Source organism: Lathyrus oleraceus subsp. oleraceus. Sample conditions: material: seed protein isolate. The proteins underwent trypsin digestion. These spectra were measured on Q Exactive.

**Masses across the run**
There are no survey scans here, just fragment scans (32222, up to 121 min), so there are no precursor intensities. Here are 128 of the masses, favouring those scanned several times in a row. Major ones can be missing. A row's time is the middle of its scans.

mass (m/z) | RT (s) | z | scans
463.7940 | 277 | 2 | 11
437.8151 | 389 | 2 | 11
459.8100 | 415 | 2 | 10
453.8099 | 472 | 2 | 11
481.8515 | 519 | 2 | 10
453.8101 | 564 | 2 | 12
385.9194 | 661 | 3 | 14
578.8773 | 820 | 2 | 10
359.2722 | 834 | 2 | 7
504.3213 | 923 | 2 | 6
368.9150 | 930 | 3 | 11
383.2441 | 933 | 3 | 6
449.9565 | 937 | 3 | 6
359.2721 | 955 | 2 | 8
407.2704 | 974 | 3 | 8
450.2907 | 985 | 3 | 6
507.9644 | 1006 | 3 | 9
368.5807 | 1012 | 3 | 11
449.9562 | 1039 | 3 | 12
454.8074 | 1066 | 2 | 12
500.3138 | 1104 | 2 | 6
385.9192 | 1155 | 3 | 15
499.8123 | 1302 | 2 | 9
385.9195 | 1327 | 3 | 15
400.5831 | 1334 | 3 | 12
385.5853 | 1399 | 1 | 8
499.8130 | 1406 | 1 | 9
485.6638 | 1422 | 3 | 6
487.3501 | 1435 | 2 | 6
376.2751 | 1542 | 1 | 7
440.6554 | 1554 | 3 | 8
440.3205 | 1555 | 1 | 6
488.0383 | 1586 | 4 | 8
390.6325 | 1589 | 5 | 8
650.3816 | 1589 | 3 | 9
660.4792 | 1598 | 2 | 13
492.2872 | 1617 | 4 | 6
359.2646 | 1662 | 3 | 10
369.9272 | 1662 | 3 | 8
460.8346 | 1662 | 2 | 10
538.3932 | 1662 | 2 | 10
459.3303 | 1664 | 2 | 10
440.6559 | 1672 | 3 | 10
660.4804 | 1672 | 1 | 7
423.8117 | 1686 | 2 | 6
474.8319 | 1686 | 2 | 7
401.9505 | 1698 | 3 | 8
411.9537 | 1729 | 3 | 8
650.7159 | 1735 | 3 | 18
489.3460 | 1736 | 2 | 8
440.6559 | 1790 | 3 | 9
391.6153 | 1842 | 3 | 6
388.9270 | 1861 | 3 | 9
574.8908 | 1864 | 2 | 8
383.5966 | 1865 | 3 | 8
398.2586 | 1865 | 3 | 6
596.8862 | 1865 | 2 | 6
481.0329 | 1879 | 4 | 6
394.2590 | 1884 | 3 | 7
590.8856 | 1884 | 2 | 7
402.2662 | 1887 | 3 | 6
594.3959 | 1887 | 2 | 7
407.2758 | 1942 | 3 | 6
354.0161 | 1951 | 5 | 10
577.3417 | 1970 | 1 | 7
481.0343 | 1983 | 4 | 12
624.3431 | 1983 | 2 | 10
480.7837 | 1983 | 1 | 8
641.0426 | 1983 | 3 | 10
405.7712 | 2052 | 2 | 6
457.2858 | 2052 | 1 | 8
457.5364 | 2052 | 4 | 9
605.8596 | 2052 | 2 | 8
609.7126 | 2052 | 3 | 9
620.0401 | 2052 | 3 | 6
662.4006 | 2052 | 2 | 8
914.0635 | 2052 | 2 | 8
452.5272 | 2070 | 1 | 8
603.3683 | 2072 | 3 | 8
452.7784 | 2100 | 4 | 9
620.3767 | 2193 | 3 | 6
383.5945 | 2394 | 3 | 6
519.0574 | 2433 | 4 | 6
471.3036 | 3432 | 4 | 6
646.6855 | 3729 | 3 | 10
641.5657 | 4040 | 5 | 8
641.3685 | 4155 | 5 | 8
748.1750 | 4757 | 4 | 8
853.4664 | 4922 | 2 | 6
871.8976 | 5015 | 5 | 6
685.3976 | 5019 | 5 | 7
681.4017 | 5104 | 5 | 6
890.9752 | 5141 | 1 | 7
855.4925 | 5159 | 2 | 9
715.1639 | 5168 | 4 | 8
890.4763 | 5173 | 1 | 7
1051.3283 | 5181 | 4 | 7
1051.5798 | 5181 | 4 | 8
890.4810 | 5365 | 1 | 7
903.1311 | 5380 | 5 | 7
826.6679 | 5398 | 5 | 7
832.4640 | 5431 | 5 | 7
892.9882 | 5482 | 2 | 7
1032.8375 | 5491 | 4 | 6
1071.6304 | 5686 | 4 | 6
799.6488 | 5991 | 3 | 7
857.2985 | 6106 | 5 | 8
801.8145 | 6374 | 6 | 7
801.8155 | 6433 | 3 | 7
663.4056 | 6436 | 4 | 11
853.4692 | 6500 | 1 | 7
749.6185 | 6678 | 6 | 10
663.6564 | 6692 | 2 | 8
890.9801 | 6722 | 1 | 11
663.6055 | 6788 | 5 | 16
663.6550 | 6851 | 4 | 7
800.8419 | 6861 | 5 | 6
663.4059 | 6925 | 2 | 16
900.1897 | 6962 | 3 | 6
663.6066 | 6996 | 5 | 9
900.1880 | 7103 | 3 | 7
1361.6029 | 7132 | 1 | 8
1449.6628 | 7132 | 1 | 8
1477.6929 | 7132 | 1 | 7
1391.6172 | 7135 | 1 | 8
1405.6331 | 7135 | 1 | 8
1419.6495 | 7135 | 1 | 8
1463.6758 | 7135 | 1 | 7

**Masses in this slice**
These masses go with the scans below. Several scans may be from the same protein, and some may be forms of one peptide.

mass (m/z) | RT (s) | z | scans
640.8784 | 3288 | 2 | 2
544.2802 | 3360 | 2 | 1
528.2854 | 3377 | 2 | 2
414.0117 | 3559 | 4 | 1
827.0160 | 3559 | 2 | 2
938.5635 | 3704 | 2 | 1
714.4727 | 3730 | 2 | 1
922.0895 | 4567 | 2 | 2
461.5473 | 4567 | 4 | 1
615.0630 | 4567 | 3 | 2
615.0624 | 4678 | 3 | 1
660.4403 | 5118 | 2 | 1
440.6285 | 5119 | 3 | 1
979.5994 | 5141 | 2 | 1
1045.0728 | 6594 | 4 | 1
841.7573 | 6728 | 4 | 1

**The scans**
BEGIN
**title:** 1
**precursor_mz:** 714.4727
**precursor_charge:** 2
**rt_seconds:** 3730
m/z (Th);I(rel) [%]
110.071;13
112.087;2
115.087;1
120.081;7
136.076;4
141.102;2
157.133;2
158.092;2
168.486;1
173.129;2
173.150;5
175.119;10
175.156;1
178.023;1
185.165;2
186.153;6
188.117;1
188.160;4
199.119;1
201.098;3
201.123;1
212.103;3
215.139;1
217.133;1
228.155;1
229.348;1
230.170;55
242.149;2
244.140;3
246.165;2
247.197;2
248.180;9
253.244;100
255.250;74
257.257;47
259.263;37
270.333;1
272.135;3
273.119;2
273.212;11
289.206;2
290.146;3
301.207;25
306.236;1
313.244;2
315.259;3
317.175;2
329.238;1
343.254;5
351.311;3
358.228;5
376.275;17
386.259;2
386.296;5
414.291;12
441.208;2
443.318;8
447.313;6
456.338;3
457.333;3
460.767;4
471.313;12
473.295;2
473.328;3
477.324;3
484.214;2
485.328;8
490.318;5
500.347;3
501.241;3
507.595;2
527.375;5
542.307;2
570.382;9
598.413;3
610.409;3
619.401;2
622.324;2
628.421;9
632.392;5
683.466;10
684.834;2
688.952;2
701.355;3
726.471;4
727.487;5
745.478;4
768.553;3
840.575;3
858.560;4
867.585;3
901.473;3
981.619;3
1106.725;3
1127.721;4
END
Top hit: (tmt)-AGLVLLANAK(tmt) 0.99
Fragment assignments:
- 230.170: cleaved tag
- 273.212: a1
- 301.207: b1
- 358.228: b2
- 376.275: y1
- 443.318: a3
- 447.313: y2
- 471.313: b3
- 570.382: b4
- 632.392: y4
- 683.466: b5
- 745.478: y5
- 858.560: y6
- 867.585: b7
Likely co-fragmented peptide: (tmt)-AILTVLSPNDR [z=2] - y1 175.119, y2 290.146, b2 414.291, y4 501.241, b3 527.375, b4 628.421, y6 701.355, b5 727.487, b6 840.575, y8 901.473

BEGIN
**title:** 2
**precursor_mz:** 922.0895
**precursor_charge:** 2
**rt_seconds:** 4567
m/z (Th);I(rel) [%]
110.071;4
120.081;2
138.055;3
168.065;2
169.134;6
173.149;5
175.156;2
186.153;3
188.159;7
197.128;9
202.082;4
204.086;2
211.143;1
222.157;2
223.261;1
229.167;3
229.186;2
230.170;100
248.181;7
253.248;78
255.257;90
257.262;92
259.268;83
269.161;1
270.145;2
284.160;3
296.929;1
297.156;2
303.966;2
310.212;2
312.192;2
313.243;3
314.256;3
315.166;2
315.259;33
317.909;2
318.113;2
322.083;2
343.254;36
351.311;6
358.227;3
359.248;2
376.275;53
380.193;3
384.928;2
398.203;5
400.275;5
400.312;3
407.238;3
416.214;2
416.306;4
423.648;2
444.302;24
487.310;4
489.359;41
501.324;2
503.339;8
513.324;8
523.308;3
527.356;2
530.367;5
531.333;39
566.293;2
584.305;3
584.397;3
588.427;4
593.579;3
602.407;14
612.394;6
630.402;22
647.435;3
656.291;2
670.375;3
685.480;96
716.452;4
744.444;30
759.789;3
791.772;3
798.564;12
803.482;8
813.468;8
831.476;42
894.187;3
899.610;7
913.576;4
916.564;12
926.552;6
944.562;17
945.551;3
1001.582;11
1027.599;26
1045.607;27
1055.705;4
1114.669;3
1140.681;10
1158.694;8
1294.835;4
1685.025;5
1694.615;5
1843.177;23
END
Top hit: (tmt)-ITSVNSLTLPVLK(tmt) 0.99
Fragment assignments:
- 169.134: internal-PV-CO
- 197.128: internal-PV
- 202.082: internal-NS
- 211.143: internal-LP
- 230.170: cleaved tag
- 297.156: internal-NSL-H2O
- 310.212: internal-LPV
- 312.192: internal-TLP
- 315.166: internal-NSL
- 315.259: a1
- 343.254: b1
- 359.248: y1-NH3
- 376.275: y1
- 416.214: internal-NSLT
- 416.306: a2
- 444.302: b2
- 489.359: y2
- 503.339: a3
- 513.324: b3-H2O
- 531.333: b3
- 588.427: y3
- 602.407: a4
- 612.394: b4-H2O
- 630.402: b4
- 685.480: y4
- 716.452: a5
- 744.444: b5
- 798.564: y5
- 803.482: a6
- 813.468: b6-H2O
- 831.476: b6
- 899.610: y6
- 913.576: parent-NH3^2
- 916.564: a7
- 926.552: b7-H2O
- 944.562: b7
- 1027.599: b8-H2O
- 1045.607: b8
- 1140.681: b9-H2O
- 1158.694: b9
- 1294.835: y10-H2O

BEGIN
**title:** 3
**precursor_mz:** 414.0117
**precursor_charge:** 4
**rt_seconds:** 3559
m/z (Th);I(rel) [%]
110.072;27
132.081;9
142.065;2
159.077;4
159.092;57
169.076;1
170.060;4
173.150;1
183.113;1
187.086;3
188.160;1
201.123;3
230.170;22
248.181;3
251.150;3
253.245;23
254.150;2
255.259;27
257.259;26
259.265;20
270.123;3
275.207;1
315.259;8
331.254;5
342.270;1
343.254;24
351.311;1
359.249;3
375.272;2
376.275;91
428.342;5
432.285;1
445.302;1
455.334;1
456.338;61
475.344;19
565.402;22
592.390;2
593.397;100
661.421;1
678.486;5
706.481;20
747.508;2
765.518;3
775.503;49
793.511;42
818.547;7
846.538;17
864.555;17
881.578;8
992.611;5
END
Top hit: (tmt)-LLHLSAQWVK(tmt) 0.99
Fragment assignments:
- 110.072: H immonium
- 159.077: internal-SA
- 159.092: W immonium
- 183.113: internal-LS-H2O
- 201.123: internal-LS
- 230.170: cleaved tag
- 251.150: internal-LH
- 315.259: a1
- 343.254: b1
- 359.249: y1-NH3
- 376.275: y1
- 428.342: a2
- 456.338: b2
- 475.344: y2
- 565.402: a3
- 593.397: b3
- 661.421: y3
- 678.486: a4
- 706.481: b4
- 765.518: a5
- 775.503: b5-H2O
- 793.511: b5
- 846.538: b6-H2O
- 864.555: b6
- 992.611: b7

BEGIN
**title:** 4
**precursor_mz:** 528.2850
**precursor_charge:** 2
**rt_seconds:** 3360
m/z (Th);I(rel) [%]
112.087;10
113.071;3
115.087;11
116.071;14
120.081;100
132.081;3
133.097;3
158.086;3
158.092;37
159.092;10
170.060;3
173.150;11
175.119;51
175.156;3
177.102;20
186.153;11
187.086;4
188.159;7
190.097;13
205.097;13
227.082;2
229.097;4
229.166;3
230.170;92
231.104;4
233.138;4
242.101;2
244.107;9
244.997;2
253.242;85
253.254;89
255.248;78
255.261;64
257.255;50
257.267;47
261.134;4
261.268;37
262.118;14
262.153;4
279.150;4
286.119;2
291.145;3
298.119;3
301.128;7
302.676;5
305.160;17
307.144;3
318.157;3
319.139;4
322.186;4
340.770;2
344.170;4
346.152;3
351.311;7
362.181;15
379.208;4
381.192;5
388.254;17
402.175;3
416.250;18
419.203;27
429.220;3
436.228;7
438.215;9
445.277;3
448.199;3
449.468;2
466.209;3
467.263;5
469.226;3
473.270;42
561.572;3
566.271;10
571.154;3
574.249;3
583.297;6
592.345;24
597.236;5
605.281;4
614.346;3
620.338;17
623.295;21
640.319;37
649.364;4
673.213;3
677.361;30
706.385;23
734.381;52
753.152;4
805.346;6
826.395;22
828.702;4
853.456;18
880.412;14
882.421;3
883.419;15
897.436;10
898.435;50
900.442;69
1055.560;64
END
Top hit: (tmt)-WGFGGFR 0.99
Fragment assignments:
- 112.087: R-NH3 immonium
- 120.081: F immonium
- 158.092: y1-NH3
- 159.092: W immonium
- 175.119: y1
- 230.170: cleaved tag
- 262.118: internal-GFG
- 305.160: y2-NH3
- 319.139: internal-GFGG
- 322.186: y2
- 362.181: y3-NH3
- 379.208: y3
- 388.254: a1
- 416.250: b1
- 419.203: y4-NH3
- 436.228: y4
- 445.277: a2
- 473.270: b2
- 566.271: y5-NH3
- 583.297: y5
- 592.345: a3
- 620.338: b3
- 623.295: y6-NH3
- 640.319: y6
- 649.364: a4
- 677.361: b4
- 706.385: a5
- 734.381: b5
- 1055.560: parent

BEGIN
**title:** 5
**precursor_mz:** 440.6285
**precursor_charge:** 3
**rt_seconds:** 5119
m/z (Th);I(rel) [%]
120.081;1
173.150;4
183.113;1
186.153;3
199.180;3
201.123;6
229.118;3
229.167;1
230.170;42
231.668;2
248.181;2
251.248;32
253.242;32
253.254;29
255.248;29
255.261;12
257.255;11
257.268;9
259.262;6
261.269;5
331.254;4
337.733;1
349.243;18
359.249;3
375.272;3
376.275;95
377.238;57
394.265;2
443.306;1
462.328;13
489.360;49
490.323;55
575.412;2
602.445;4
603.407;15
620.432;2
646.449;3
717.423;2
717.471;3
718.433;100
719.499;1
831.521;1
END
Top hit: (tmt)-FILDLLK(tmt) 0.98
Fragment assignments:
- 120.081: F immonium
- 201.123: internal-LD-CO
- 229.118: internal-LD
- 230.170: cleaved tag
- 349.243: a1
- 359.249: y1-NH3
- 376.275: y1
- 377.238: b1
- 462.328: a2
- 489.360: y2
- 490.323: b2
- 575.412: a3
- 602.445: y3
- 603.407: b3
- 717.471: y4
- 718.433: b4
- 831.521: b5

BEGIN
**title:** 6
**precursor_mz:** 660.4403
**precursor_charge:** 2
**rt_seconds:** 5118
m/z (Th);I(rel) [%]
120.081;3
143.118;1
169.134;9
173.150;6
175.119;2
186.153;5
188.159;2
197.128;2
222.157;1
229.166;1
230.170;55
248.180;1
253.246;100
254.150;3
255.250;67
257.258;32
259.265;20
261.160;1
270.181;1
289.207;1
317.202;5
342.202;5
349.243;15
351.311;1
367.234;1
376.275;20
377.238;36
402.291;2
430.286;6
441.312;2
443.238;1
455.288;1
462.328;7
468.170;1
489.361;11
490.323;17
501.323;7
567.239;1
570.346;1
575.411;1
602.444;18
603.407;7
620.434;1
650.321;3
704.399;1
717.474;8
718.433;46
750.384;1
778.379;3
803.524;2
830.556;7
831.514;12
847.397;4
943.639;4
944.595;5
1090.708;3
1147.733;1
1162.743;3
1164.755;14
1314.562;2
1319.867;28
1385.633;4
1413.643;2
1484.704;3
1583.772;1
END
Same neutral mass as scan 5, at another charge and at about the same time. Recurring here: scan 5's b2, b3, b4, b5, y1, y2, y3 and y4.
Top hit: (tmt)-FILDLLK(tmt) 0.98
Fragment assignments:
- 120.081: F immonium
- 230.170: cleaved tag
- 342.202: internal-ILD
- 349.243: a1
- 376.275: y1
- 377.238: b1
- 455.288: internal-ILDL
- 462.328: a2
- 489.361: y2
- 490.323: b2
- 575.411: a3
- 602.444: y3
- 603.407: b3
- 717.474: y4
- 718.433: b4
- 803.524: a5
- 830.556: y5
- 831.514: b5
- 943.639: y6
- 944.595: b6
- 1319.867: parent

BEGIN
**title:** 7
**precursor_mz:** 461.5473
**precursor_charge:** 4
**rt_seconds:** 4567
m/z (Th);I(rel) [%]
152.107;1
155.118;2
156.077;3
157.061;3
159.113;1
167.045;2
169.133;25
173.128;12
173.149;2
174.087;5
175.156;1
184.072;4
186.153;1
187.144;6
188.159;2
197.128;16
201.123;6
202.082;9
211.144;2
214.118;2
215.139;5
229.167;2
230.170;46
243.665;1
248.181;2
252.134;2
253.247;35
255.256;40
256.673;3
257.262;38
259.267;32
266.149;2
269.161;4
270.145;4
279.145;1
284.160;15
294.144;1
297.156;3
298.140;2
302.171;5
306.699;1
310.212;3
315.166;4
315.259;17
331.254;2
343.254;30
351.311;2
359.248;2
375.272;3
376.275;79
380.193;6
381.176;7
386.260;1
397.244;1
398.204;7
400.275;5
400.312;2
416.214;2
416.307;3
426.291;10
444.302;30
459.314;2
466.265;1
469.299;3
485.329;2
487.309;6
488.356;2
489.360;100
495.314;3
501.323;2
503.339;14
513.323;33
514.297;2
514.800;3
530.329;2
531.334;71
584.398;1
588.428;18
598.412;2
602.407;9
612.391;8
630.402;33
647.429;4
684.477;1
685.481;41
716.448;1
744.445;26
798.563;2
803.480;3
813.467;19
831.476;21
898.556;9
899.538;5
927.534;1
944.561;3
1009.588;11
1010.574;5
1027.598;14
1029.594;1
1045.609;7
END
The same neutral mass as scan 2, in a different charge state and at about the same time. The peaks in common include scan 2's b6, b7, b8, y1, y2, y3, y4 and y5.
Top hit: (tmt)-ITSVNSLTLPVLK(tmt) 0.99
Fragment assignments:
- 169.133: internal-PV-CO
- 173.128: internal-SL-CO
- 174.087: internal-NS-CO
- 184.072: internal-NS-H2O
- 187.144: internal-LT-CO
- 197.128: internal-PV
- 201.123: internal-SL
- 202.082: internal-NS
- 211.144: internal-LP
- 214.118: internal-VN
- 215.139: internal-LT
- 230.170: cleaved tag
- 284.160: internal-SLT-H2O
- 297.156: internal-NSL-H2O
- 302.171: internal-SLT
- 310.212: internal-LPV
- 315.166: internal-NSL
- 315.259: a1
- 343.254: b1
- 359.248: y1-NH3
- 376.275: y1
- 416.214: internal-NSLT
- 416.307: a2
- 426.291: b2-H2O
- 444.302: b2
- 489.360: y2
- 503.339: a3
- 513.323: b3-H2O
- 531.334: b3
- 588.428: y3
- 602.407: a4
- 612.391: b4-H2O
- 630.402: b4
- 685.481: y4
- 716.448: a5
- 744.445: b5
- 798.563: y5
- 803.480: a6
- 813.467: b6-H2O
- 831.476: b6
- 927.534: b7-NH3
- 944.561: b7
- 1027.598: b8-H2O
- 1045.609: b8

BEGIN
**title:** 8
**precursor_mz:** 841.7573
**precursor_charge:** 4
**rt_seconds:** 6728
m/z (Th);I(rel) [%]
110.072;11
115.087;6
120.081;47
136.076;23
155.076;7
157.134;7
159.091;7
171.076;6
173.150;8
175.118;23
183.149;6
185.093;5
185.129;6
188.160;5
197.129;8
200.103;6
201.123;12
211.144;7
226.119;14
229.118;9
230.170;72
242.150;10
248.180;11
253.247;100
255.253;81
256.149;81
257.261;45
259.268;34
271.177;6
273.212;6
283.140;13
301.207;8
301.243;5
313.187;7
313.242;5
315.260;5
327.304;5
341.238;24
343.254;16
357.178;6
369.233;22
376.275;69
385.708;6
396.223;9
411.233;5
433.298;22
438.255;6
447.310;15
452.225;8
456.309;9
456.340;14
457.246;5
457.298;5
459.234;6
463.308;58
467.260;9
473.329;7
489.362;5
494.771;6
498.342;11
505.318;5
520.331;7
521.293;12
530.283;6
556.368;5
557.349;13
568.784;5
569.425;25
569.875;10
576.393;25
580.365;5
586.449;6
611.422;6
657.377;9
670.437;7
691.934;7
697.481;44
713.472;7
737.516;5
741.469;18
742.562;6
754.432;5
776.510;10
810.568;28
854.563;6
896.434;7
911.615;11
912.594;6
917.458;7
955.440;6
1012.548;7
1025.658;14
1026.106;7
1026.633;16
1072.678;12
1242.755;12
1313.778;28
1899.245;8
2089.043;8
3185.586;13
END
Top hit: (tmt)-LLLQLTNIGDSALDLQALPQGLASLLSK(tmt) 0.90
Fragment assignments:
- 230.170: cleaved tag
- 242.150: internal-GLA
- 283.140: internal-PQG
- 313.187: internal-LQA
- 315.260: a1
- 343.254: b1
- 357.178: internal-DLQ
- 376.275: y1
- 396.223: internal-LPQG
- 456.340: b2
- 463.308: y2
- 467.260: internal-PQGLA
- 569.425: b3
- 576.393: y3
- 697.481: b4
- 776.510: y5
- 810.568: b5
- 911.615: b6
- 1025.658: b7
- 1242.755: y10

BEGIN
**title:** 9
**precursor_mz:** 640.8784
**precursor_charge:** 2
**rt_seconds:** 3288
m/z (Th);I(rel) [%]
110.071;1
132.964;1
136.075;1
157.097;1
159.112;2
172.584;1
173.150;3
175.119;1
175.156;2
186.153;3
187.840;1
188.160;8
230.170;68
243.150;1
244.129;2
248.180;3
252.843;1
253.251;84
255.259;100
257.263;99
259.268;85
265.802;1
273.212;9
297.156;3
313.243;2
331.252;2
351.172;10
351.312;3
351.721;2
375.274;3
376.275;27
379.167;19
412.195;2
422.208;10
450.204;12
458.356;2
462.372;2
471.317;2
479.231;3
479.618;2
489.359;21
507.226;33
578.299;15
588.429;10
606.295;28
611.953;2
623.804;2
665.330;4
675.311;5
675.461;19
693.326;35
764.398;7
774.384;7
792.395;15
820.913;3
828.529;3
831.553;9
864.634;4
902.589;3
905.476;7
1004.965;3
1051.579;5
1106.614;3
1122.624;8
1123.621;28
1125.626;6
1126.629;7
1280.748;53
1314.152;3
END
Top hit: [+229.1629]-C[+45.9877]AGVSVLK[+229.1629] 0.90
Fragment assignments:
- 230.170: cleaved tag
- 244.129: internal-GVS
- 351.172: a1
- 376.275: y1
- 379.167: b1
- 422.208: a2
- 450.204: b2
- 479.231: a3
- 489.359: y2
- 507.226: b3
- 578.299: a4
- 588.429: y3
- 606.295: b4
- 665.330: a5
- 675.311: b5-H2O
- 675.461: y4
- 693.326: b5
- 764.398: a6
- 774.384: b6-H2O
- 792.395: b6
- 831.553: y6
- 902.589: y7
- 905.476: b7
- 1280.748: parent

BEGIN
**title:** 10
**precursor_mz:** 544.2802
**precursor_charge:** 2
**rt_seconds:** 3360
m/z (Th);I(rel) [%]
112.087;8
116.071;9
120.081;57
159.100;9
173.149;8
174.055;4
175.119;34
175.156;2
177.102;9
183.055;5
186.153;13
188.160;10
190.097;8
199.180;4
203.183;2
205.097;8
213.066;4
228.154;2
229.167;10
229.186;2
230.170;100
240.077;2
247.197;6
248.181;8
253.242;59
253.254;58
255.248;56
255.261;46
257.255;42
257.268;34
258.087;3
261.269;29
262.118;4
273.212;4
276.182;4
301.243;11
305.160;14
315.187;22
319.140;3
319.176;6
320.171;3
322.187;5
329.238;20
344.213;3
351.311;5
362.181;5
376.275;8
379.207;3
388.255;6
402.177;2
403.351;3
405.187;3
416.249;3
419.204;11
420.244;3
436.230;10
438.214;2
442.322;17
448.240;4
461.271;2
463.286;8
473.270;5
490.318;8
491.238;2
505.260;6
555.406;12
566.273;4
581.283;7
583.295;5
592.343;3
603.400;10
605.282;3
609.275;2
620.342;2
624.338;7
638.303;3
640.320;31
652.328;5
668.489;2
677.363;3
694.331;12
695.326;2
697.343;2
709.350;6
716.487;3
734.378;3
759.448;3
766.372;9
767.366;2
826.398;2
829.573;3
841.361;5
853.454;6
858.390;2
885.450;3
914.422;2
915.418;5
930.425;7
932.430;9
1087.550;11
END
Relative to scan 4, this peptide measures about 31.99 Da heavier. The peaks in common include scan 4's y1, y2, y3, y4, y5 and y6. Moved by the same mass: scan 4's b1 to 448.240, b2 to 505.260, b3 to 652.328, b4 to 709.350, b5 to 766.372.
Top hit: (tmt)-W(diox)GFGGFR 0.90
Fragment assignments:
- 112.087: R-NH3 immonium
- 120.081: F immonium
- 175.119: y1
- 230.170: cleaved tag
- 262.118: internal-GFG
- 305.160: y2-NH3
- 319.140: internal-GFGG
- 322.187: y2
- 362.181: y3-NH3
- 379.207: y3
- 419.204: y4-NH3
- 420.244: a1
- 436.230: y4
- 448.240: b1
- 505.260: b2
- 566.273: y5-NH3
- 583.295: y5
- 624.338: a3
- 640.320: y6
- 652.328: b3
- 709.350: b4
- 766.372: b5
- 1087.550: parent

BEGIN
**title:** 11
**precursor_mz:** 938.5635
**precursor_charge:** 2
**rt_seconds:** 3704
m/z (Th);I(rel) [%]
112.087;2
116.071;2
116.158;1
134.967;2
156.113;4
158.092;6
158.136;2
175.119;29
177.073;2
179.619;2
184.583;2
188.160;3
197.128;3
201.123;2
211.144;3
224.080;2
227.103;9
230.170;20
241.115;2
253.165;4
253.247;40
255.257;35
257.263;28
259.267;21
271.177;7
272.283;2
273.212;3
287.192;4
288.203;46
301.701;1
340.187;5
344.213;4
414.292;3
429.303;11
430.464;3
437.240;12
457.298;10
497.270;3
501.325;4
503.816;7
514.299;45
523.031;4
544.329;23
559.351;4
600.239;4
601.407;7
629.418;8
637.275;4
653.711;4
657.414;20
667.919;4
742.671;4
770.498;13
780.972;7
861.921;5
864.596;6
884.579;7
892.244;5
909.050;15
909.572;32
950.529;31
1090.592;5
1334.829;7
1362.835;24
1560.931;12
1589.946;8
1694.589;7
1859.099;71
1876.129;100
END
Top hit: (tmt)-GGLSLIRPPLEPEIR 0.99
Fragment assignments:
- 112.087: R-NH3 immonium
- 158.092: y1-NH3
- 175.119: y1
- 230.170: cleaved tag
- 271.177: y2-NH3
- 287.192: b1
- 288.203: y2
- 340.187: internal-PLE
- 344.213: b2
- 429.303: a3
- 437.240: internal-PPLE
- 457.298: b3
- 497.270: y4-NH3
- 503.816: b8-NH3^2
- 514.299: y4
- 544.329: b4
- 629.418: a5
- 657.414: b5
- 770.498: b6
- 909.572: b7-NH3
- 950.529: y8
- 1334.829: a11
- 1362.835: b11
- 1589.946: y14
- 1876.129: parent

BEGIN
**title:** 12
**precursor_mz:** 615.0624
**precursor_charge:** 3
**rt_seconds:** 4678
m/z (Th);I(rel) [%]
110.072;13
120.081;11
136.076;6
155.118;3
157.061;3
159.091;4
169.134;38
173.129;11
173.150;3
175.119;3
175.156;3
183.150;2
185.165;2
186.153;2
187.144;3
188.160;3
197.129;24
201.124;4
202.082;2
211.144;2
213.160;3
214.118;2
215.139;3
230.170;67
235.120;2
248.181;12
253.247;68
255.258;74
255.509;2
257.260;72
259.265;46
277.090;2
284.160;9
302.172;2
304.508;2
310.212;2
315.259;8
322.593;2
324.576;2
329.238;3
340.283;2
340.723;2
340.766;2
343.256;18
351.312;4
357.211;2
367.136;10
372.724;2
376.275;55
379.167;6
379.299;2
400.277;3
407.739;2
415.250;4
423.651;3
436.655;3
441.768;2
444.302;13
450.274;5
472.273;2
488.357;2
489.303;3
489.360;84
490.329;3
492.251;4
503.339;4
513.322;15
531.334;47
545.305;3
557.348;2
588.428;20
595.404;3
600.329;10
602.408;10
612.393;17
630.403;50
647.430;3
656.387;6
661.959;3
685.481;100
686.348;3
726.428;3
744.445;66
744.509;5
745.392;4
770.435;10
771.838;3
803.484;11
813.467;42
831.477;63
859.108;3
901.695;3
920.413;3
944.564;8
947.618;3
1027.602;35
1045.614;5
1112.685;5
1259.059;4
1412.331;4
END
The same neutral mass as scan 2, at another charge, but 2 min later. Shared peaks include scan 2's b5, b6, b7, b8, y1, y2, y3 and y4.
Top hit: (tmt)-ITSVNSLTLPVLK(tmt) 0.99
Fragment assignments:
- 169.134: internal-PV-CO
- 173.129: internal-SL-CO
- 183.150: internal-LP-CO
- 185.165: internal-VL-CO
- 187.144: internal-LT-CO
- 197.129: internal-PV
- 201.124: internal-SL
- 202.082: internal-NS
- 211.144: internal-LP
- 213.160: internal-VL
- 214.118: internal-VN
- 215.139: internal-LT
- 230.170: cleaved tag
- 284.160: internal-SLT-H2O
- 302.172: internal-SLT
- 310.212: internal-LPV
- 315.259: a1
- 343.256: b1
- 376.275: y1
- 444.302: b2
- 489.360: y2
- 503.339: a3
- 513.322: b3-H2O
- 531.334: b3
- 588.428: y3
- 602.408: a4
- 612.393: b4-H2O
- 630.403: b4
- 685.481: y4
- 726.428: b5-H2O
- 744.445: b5
- 803.484: a6
- 813.467: b6-H2O
- 831.477: b6
- 944.564: b7
- 1027.602: b8-H2O
- 1045.614: b8

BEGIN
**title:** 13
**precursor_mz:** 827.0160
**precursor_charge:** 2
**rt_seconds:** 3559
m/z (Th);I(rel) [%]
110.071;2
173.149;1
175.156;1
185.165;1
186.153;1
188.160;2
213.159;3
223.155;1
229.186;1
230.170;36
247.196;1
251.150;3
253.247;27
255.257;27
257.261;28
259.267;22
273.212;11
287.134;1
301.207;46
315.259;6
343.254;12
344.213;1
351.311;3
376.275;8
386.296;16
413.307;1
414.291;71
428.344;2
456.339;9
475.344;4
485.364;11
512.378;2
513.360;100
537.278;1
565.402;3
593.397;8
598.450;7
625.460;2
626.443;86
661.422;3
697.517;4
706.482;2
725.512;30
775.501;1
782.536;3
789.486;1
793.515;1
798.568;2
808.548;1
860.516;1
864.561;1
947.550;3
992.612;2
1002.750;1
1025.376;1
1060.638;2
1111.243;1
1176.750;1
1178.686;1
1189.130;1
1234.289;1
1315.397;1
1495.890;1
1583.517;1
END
The same neutral mass as scan 3, at another charge and at about the same time. Shared peaks include scan 3's b2, b3, b4, b5, b7, y1, y2 and y3.
Top hit: (tmt)-LLHLSAQWVK(tmt) 0.90
Fragment assignments:
- 110.071: H immonium
- 230.170: cleaved tag
- 315.259: a1
- 343.254: b1
- 376.275: y1
- 428.344: a2
- 456.339: b2
- 475.344: y2
- 565.402: a3
- 593.397: b3
- 661.422: y3
- 706.482: b4
- 775.501: b5-H2O
- 789.486: y4
- 793.515: b5
- 860.516: y5
- 947.550: y6
- 992.612: b7
- 1060.638: y7
- 1178.686: b8

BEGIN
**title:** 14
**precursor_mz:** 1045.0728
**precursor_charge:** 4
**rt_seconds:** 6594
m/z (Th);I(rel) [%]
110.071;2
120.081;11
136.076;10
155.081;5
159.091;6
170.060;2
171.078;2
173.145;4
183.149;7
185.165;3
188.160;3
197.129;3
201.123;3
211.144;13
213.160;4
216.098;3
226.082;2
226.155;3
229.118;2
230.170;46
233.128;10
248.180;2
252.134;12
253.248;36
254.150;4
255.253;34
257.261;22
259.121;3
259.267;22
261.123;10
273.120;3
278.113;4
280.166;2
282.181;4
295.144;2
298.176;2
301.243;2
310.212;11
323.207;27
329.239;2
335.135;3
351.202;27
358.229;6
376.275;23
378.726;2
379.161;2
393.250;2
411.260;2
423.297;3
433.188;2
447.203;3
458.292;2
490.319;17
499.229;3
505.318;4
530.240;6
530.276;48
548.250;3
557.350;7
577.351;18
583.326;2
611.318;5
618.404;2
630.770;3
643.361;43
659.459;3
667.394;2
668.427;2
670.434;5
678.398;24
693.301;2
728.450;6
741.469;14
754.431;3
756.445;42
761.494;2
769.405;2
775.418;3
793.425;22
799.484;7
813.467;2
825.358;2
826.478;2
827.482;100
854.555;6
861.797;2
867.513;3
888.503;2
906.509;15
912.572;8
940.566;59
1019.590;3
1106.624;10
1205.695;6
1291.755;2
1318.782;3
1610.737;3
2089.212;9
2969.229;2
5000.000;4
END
Top hit: (tmt)-QGDLIAIPPGVPYWTYNYGNTPLVIVSLLDTSNK(tmt) 0.90
Fragment assignments:
- 136.076: Y immonium
- 155.081: internal-PG
- 159.091: W immonium
- 183.149: internal-IP-CO
- 185.165: internal-LV-CO
- 197.129: internal-VP
- 201.123: internal-SL
- 211.144: internal-IP
- 213.160: internal-LV
- 216.098: internal-NT
- 229.118: internal-DL
- 230.170: cleaved tag
- 233.128: internal-PY-CO
- 252.134: internal-PPG
- 254.150: internal-PGV
- 261.123: internal-PY
- 273.120: internal-GNT
- 278.113: internal-YN
- 282.181: internal-AIP
- 310.212: internal-PLV
- 335.135: internal-NYG
- 351.202: internal-PPGV
- 358.229: b1
- 376.275: y1
- 379.161: internal-TYN
- 411.260: internal-TPLV
- 423.297: internal-PLVI
- 447.203: internal-PYW
- 490.319: y2
- 530.276: b3
- 548.250: internal-PYWT
- 577.351: y3
- 611.318: internal-PPGVPY
- 643.361: b4
- 678.398: y4
- 728.450: a5
- 756.445: b5
- 775.418: y5-H2O
- 793.425: y5
- 799.484: a6
- 825.358: internal-PYWTYN
- 827.482: b6
- 888.503: y6-H2O
- 906.509: y6
- 912.572: a7
- 940.566: b7
- 1019.590: y7
- 1106.624: y8
- 1205.695: y9
- 1318.782: y10

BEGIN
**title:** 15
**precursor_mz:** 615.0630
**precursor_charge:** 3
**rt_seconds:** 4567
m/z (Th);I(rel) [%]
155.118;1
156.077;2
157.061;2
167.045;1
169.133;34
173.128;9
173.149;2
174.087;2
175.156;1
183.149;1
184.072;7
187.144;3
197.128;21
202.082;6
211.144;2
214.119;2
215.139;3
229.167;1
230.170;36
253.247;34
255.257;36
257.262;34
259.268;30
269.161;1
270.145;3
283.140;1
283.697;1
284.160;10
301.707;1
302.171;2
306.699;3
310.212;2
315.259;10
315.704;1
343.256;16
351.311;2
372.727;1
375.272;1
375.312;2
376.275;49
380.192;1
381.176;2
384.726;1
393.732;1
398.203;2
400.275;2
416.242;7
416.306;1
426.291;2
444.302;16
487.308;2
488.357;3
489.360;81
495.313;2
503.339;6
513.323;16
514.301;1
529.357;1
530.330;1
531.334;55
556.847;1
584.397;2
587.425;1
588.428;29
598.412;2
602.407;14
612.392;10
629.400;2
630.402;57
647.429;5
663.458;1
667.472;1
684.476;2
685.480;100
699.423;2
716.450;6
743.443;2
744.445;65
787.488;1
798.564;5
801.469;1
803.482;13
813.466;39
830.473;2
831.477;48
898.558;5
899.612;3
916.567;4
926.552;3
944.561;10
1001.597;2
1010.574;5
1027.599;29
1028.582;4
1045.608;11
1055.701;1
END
The same precursor as scan 12, but 2 min earlier. Recurring here: scan 12's b5, b6, b7, b8, y1, y2, y3 and y4.
Top hit: (tmt)-ITSVNSLTLPVLK(tmt) 0.99
Fragment assignments:
- 169.133: internal-PV-CO
- 174.087: internal-NS-CO
- 183.149: internal-LP-CO
- 184.072: internal-NS-H2O
- 187.144: internal-LT-CO
- 197.128: internal-PV
- 202.082: internal-NS
- 211.144: internal-LP
- 214.119: internal-VN
- 215.139: internal-LT
- 230.170: cleaved tag
- 284.160: internal-SLT-H2O
- 302.171: internal-SLT
- 310.212: internal-LPV
- 315.259: a1
- 343.256: b1
- 376.275: y1
- 416.306: a2
- 426.291: b2-H2O
- 444.302: b2
- 489.360: y2
- 503.339: a3
- 513.323: b3-H2O
- 531.334: b3
- 588.428: y3
- 602.407: a4
- 612.392: b4-H2O
- 630.402: b4
- 667.472: y4-H2O
- 685.480: y4
- 716.450: a5
- 744.445: b5
- 798.564: y5
- 803.482: a6
- 813.466: b6-H2O
- 831.477: b6
- 899.612: y6
- 916.567: a7
- 926.552: b7-H2O
- 944.561: b7
- 1027.599: b8-H2O
- 1028.582: b8-NH3
- 1045.608: b8

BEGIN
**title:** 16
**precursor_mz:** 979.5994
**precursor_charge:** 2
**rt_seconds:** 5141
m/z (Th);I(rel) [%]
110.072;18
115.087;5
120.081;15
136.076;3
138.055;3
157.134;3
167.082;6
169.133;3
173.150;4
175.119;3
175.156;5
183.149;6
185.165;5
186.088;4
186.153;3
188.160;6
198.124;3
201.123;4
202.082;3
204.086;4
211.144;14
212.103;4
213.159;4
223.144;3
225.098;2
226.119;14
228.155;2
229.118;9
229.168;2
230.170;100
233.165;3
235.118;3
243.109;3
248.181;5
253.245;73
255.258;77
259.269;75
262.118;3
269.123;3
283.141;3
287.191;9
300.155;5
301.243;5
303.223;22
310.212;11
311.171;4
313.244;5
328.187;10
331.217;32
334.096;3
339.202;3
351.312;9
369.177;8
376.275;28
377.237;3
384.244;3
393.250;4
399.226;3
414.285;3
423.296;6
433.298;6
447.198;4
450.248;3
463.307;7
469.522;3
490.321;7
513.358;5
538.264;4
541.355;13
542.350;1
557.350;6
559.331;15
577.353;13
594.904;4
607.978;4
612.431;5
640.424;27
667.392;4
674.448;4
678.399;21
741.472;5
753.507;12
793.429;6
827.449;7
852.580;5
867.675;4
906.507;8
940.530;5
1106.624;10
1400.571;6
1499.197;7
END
Against scan 14, the neutral mass is about 2219.08 Da lighter. The peaks in common include that scan's y1, y2, y3, y4, y5, y6 and y8.
Top hit: (tmt)-TPLVIVSLLDTSNK(tmt) 0.99
Fragment assignments:
- 230.170: cleaved tag
- 303.223: a1
- 310.212: internal-PLV
- 331.217: b1
- 376.275: y1
- 423.296: internal-PLVI
- 490.321: y2
- 513.358: a3
- 541.355: b3
- 577.353: y3
- 612.431: a4
- 640.424: b4
- 678.399: y4
- 753.507: b5
- 793.429: y5
- 852.580: b6
- 906.507: y6
- 1106.624: y8

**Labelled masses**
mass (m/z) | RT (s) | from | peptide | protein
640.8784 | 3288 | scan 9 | [+229.1629]-C[+45.9877]AGVSVLK[+229.1629] | Cupin type-1 domain-containing protein (A0A9D4XTC5)
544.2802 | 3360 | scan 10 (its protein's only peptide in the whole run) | (tmt)-W(diox)GFGGFR | Glycine-rich protein (A0A9D5B8M5) (rests on one peptide)
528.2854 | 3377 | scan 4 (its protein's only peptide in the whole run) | (tmt)-WGFGGFR | Glycine-rich protein (A0A9D5B8M5) (rests on one peptide)
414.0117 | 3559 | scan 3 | (tmt)-LLHLSAQWVK(tmt) | Cupin type-1 domain-containing protein (A0A9D4XTC5)
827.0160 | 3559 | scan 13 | (tmt)-LLHLSAQWVK(tmt) | Cupin type-1 domain-containing protein (A0A9D4XTC5)
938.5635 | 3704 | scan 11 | (tmt)-GGLSLIRPPLEPEIR | Cupin type-1 domain-containing protein (A0A9D4XTC5)
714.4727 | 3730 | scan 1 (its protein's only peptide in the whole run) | (tmt)-AGLVLLANAK(tmt) | Enhancer of mRNA-decapping protein 4 WD40 repeat region domain-containing protein (A0A9D5BND3) (rests on one peptide)
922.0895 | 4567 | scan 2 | (tmt)-ITSVNSLTLPVLK(tmt) | Cupin type-1 domain-containing protein (A0A9D4XTC5)
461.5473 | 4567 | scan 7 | (tmt)-ITSVNSLTLPVLK(tmt) | Cupin type-1 domain-containing protein (A0A9D4XTC5)
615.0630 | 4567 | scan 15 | (tmt)-ITSVNSLTLPVLK(tmt) | Cupin type-1 domain-containing protein (A0A9D4XTC5)
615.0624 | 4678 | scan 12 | (tmt)-ITSVNSLTLPVLK(tmt) | Cupin type-1 domain-containing protein (A0A9D4XTC5)
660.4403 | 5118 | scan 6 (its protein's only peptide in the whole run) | (tmt)-FILDLLK(tmt) | 60S ribosomal protein L17B (A0A9D4WR25) (rests on one peptide)
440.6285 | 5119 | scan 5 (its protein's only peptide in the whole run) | (tmt)-FILDLLK(tmt) | 60S ribosomal protein L17B (A0A9D4WR25) (rests on one peptide)
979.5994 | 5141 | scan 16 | (tmt)-TPLVIVSLLDTSNK(tmt) | Cupin type-1 domain-containing protein (A0A9D4XTC5)
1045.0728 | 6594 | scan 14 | (tmt)-QGDLIAIPPGVPYWTYNYGNTPLVIVSLLDTSNK(tmt) | Cupin type-1 domain-containing protein (A0A9D4XTC5)
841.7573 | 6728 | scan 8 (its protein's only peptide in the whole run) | (tmt)-LLLQLTNIGDSALDLQALPQGLASLLSK(tmt) | Acetyl-coenzyme-A carboxylase (A0A9D4WWK3) (rests on one peptide)

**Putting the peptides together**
- Scans 2, 3, 7, 9, 11, 12, 13, 14, 15 and 16: 6 peptides of Cupin type-1 domain-containing protein (KIW84_032049, A0A9D4XTC5). These scans cover residues 70-77, 143-176, 254-268 and 409-431 of its 566 residues.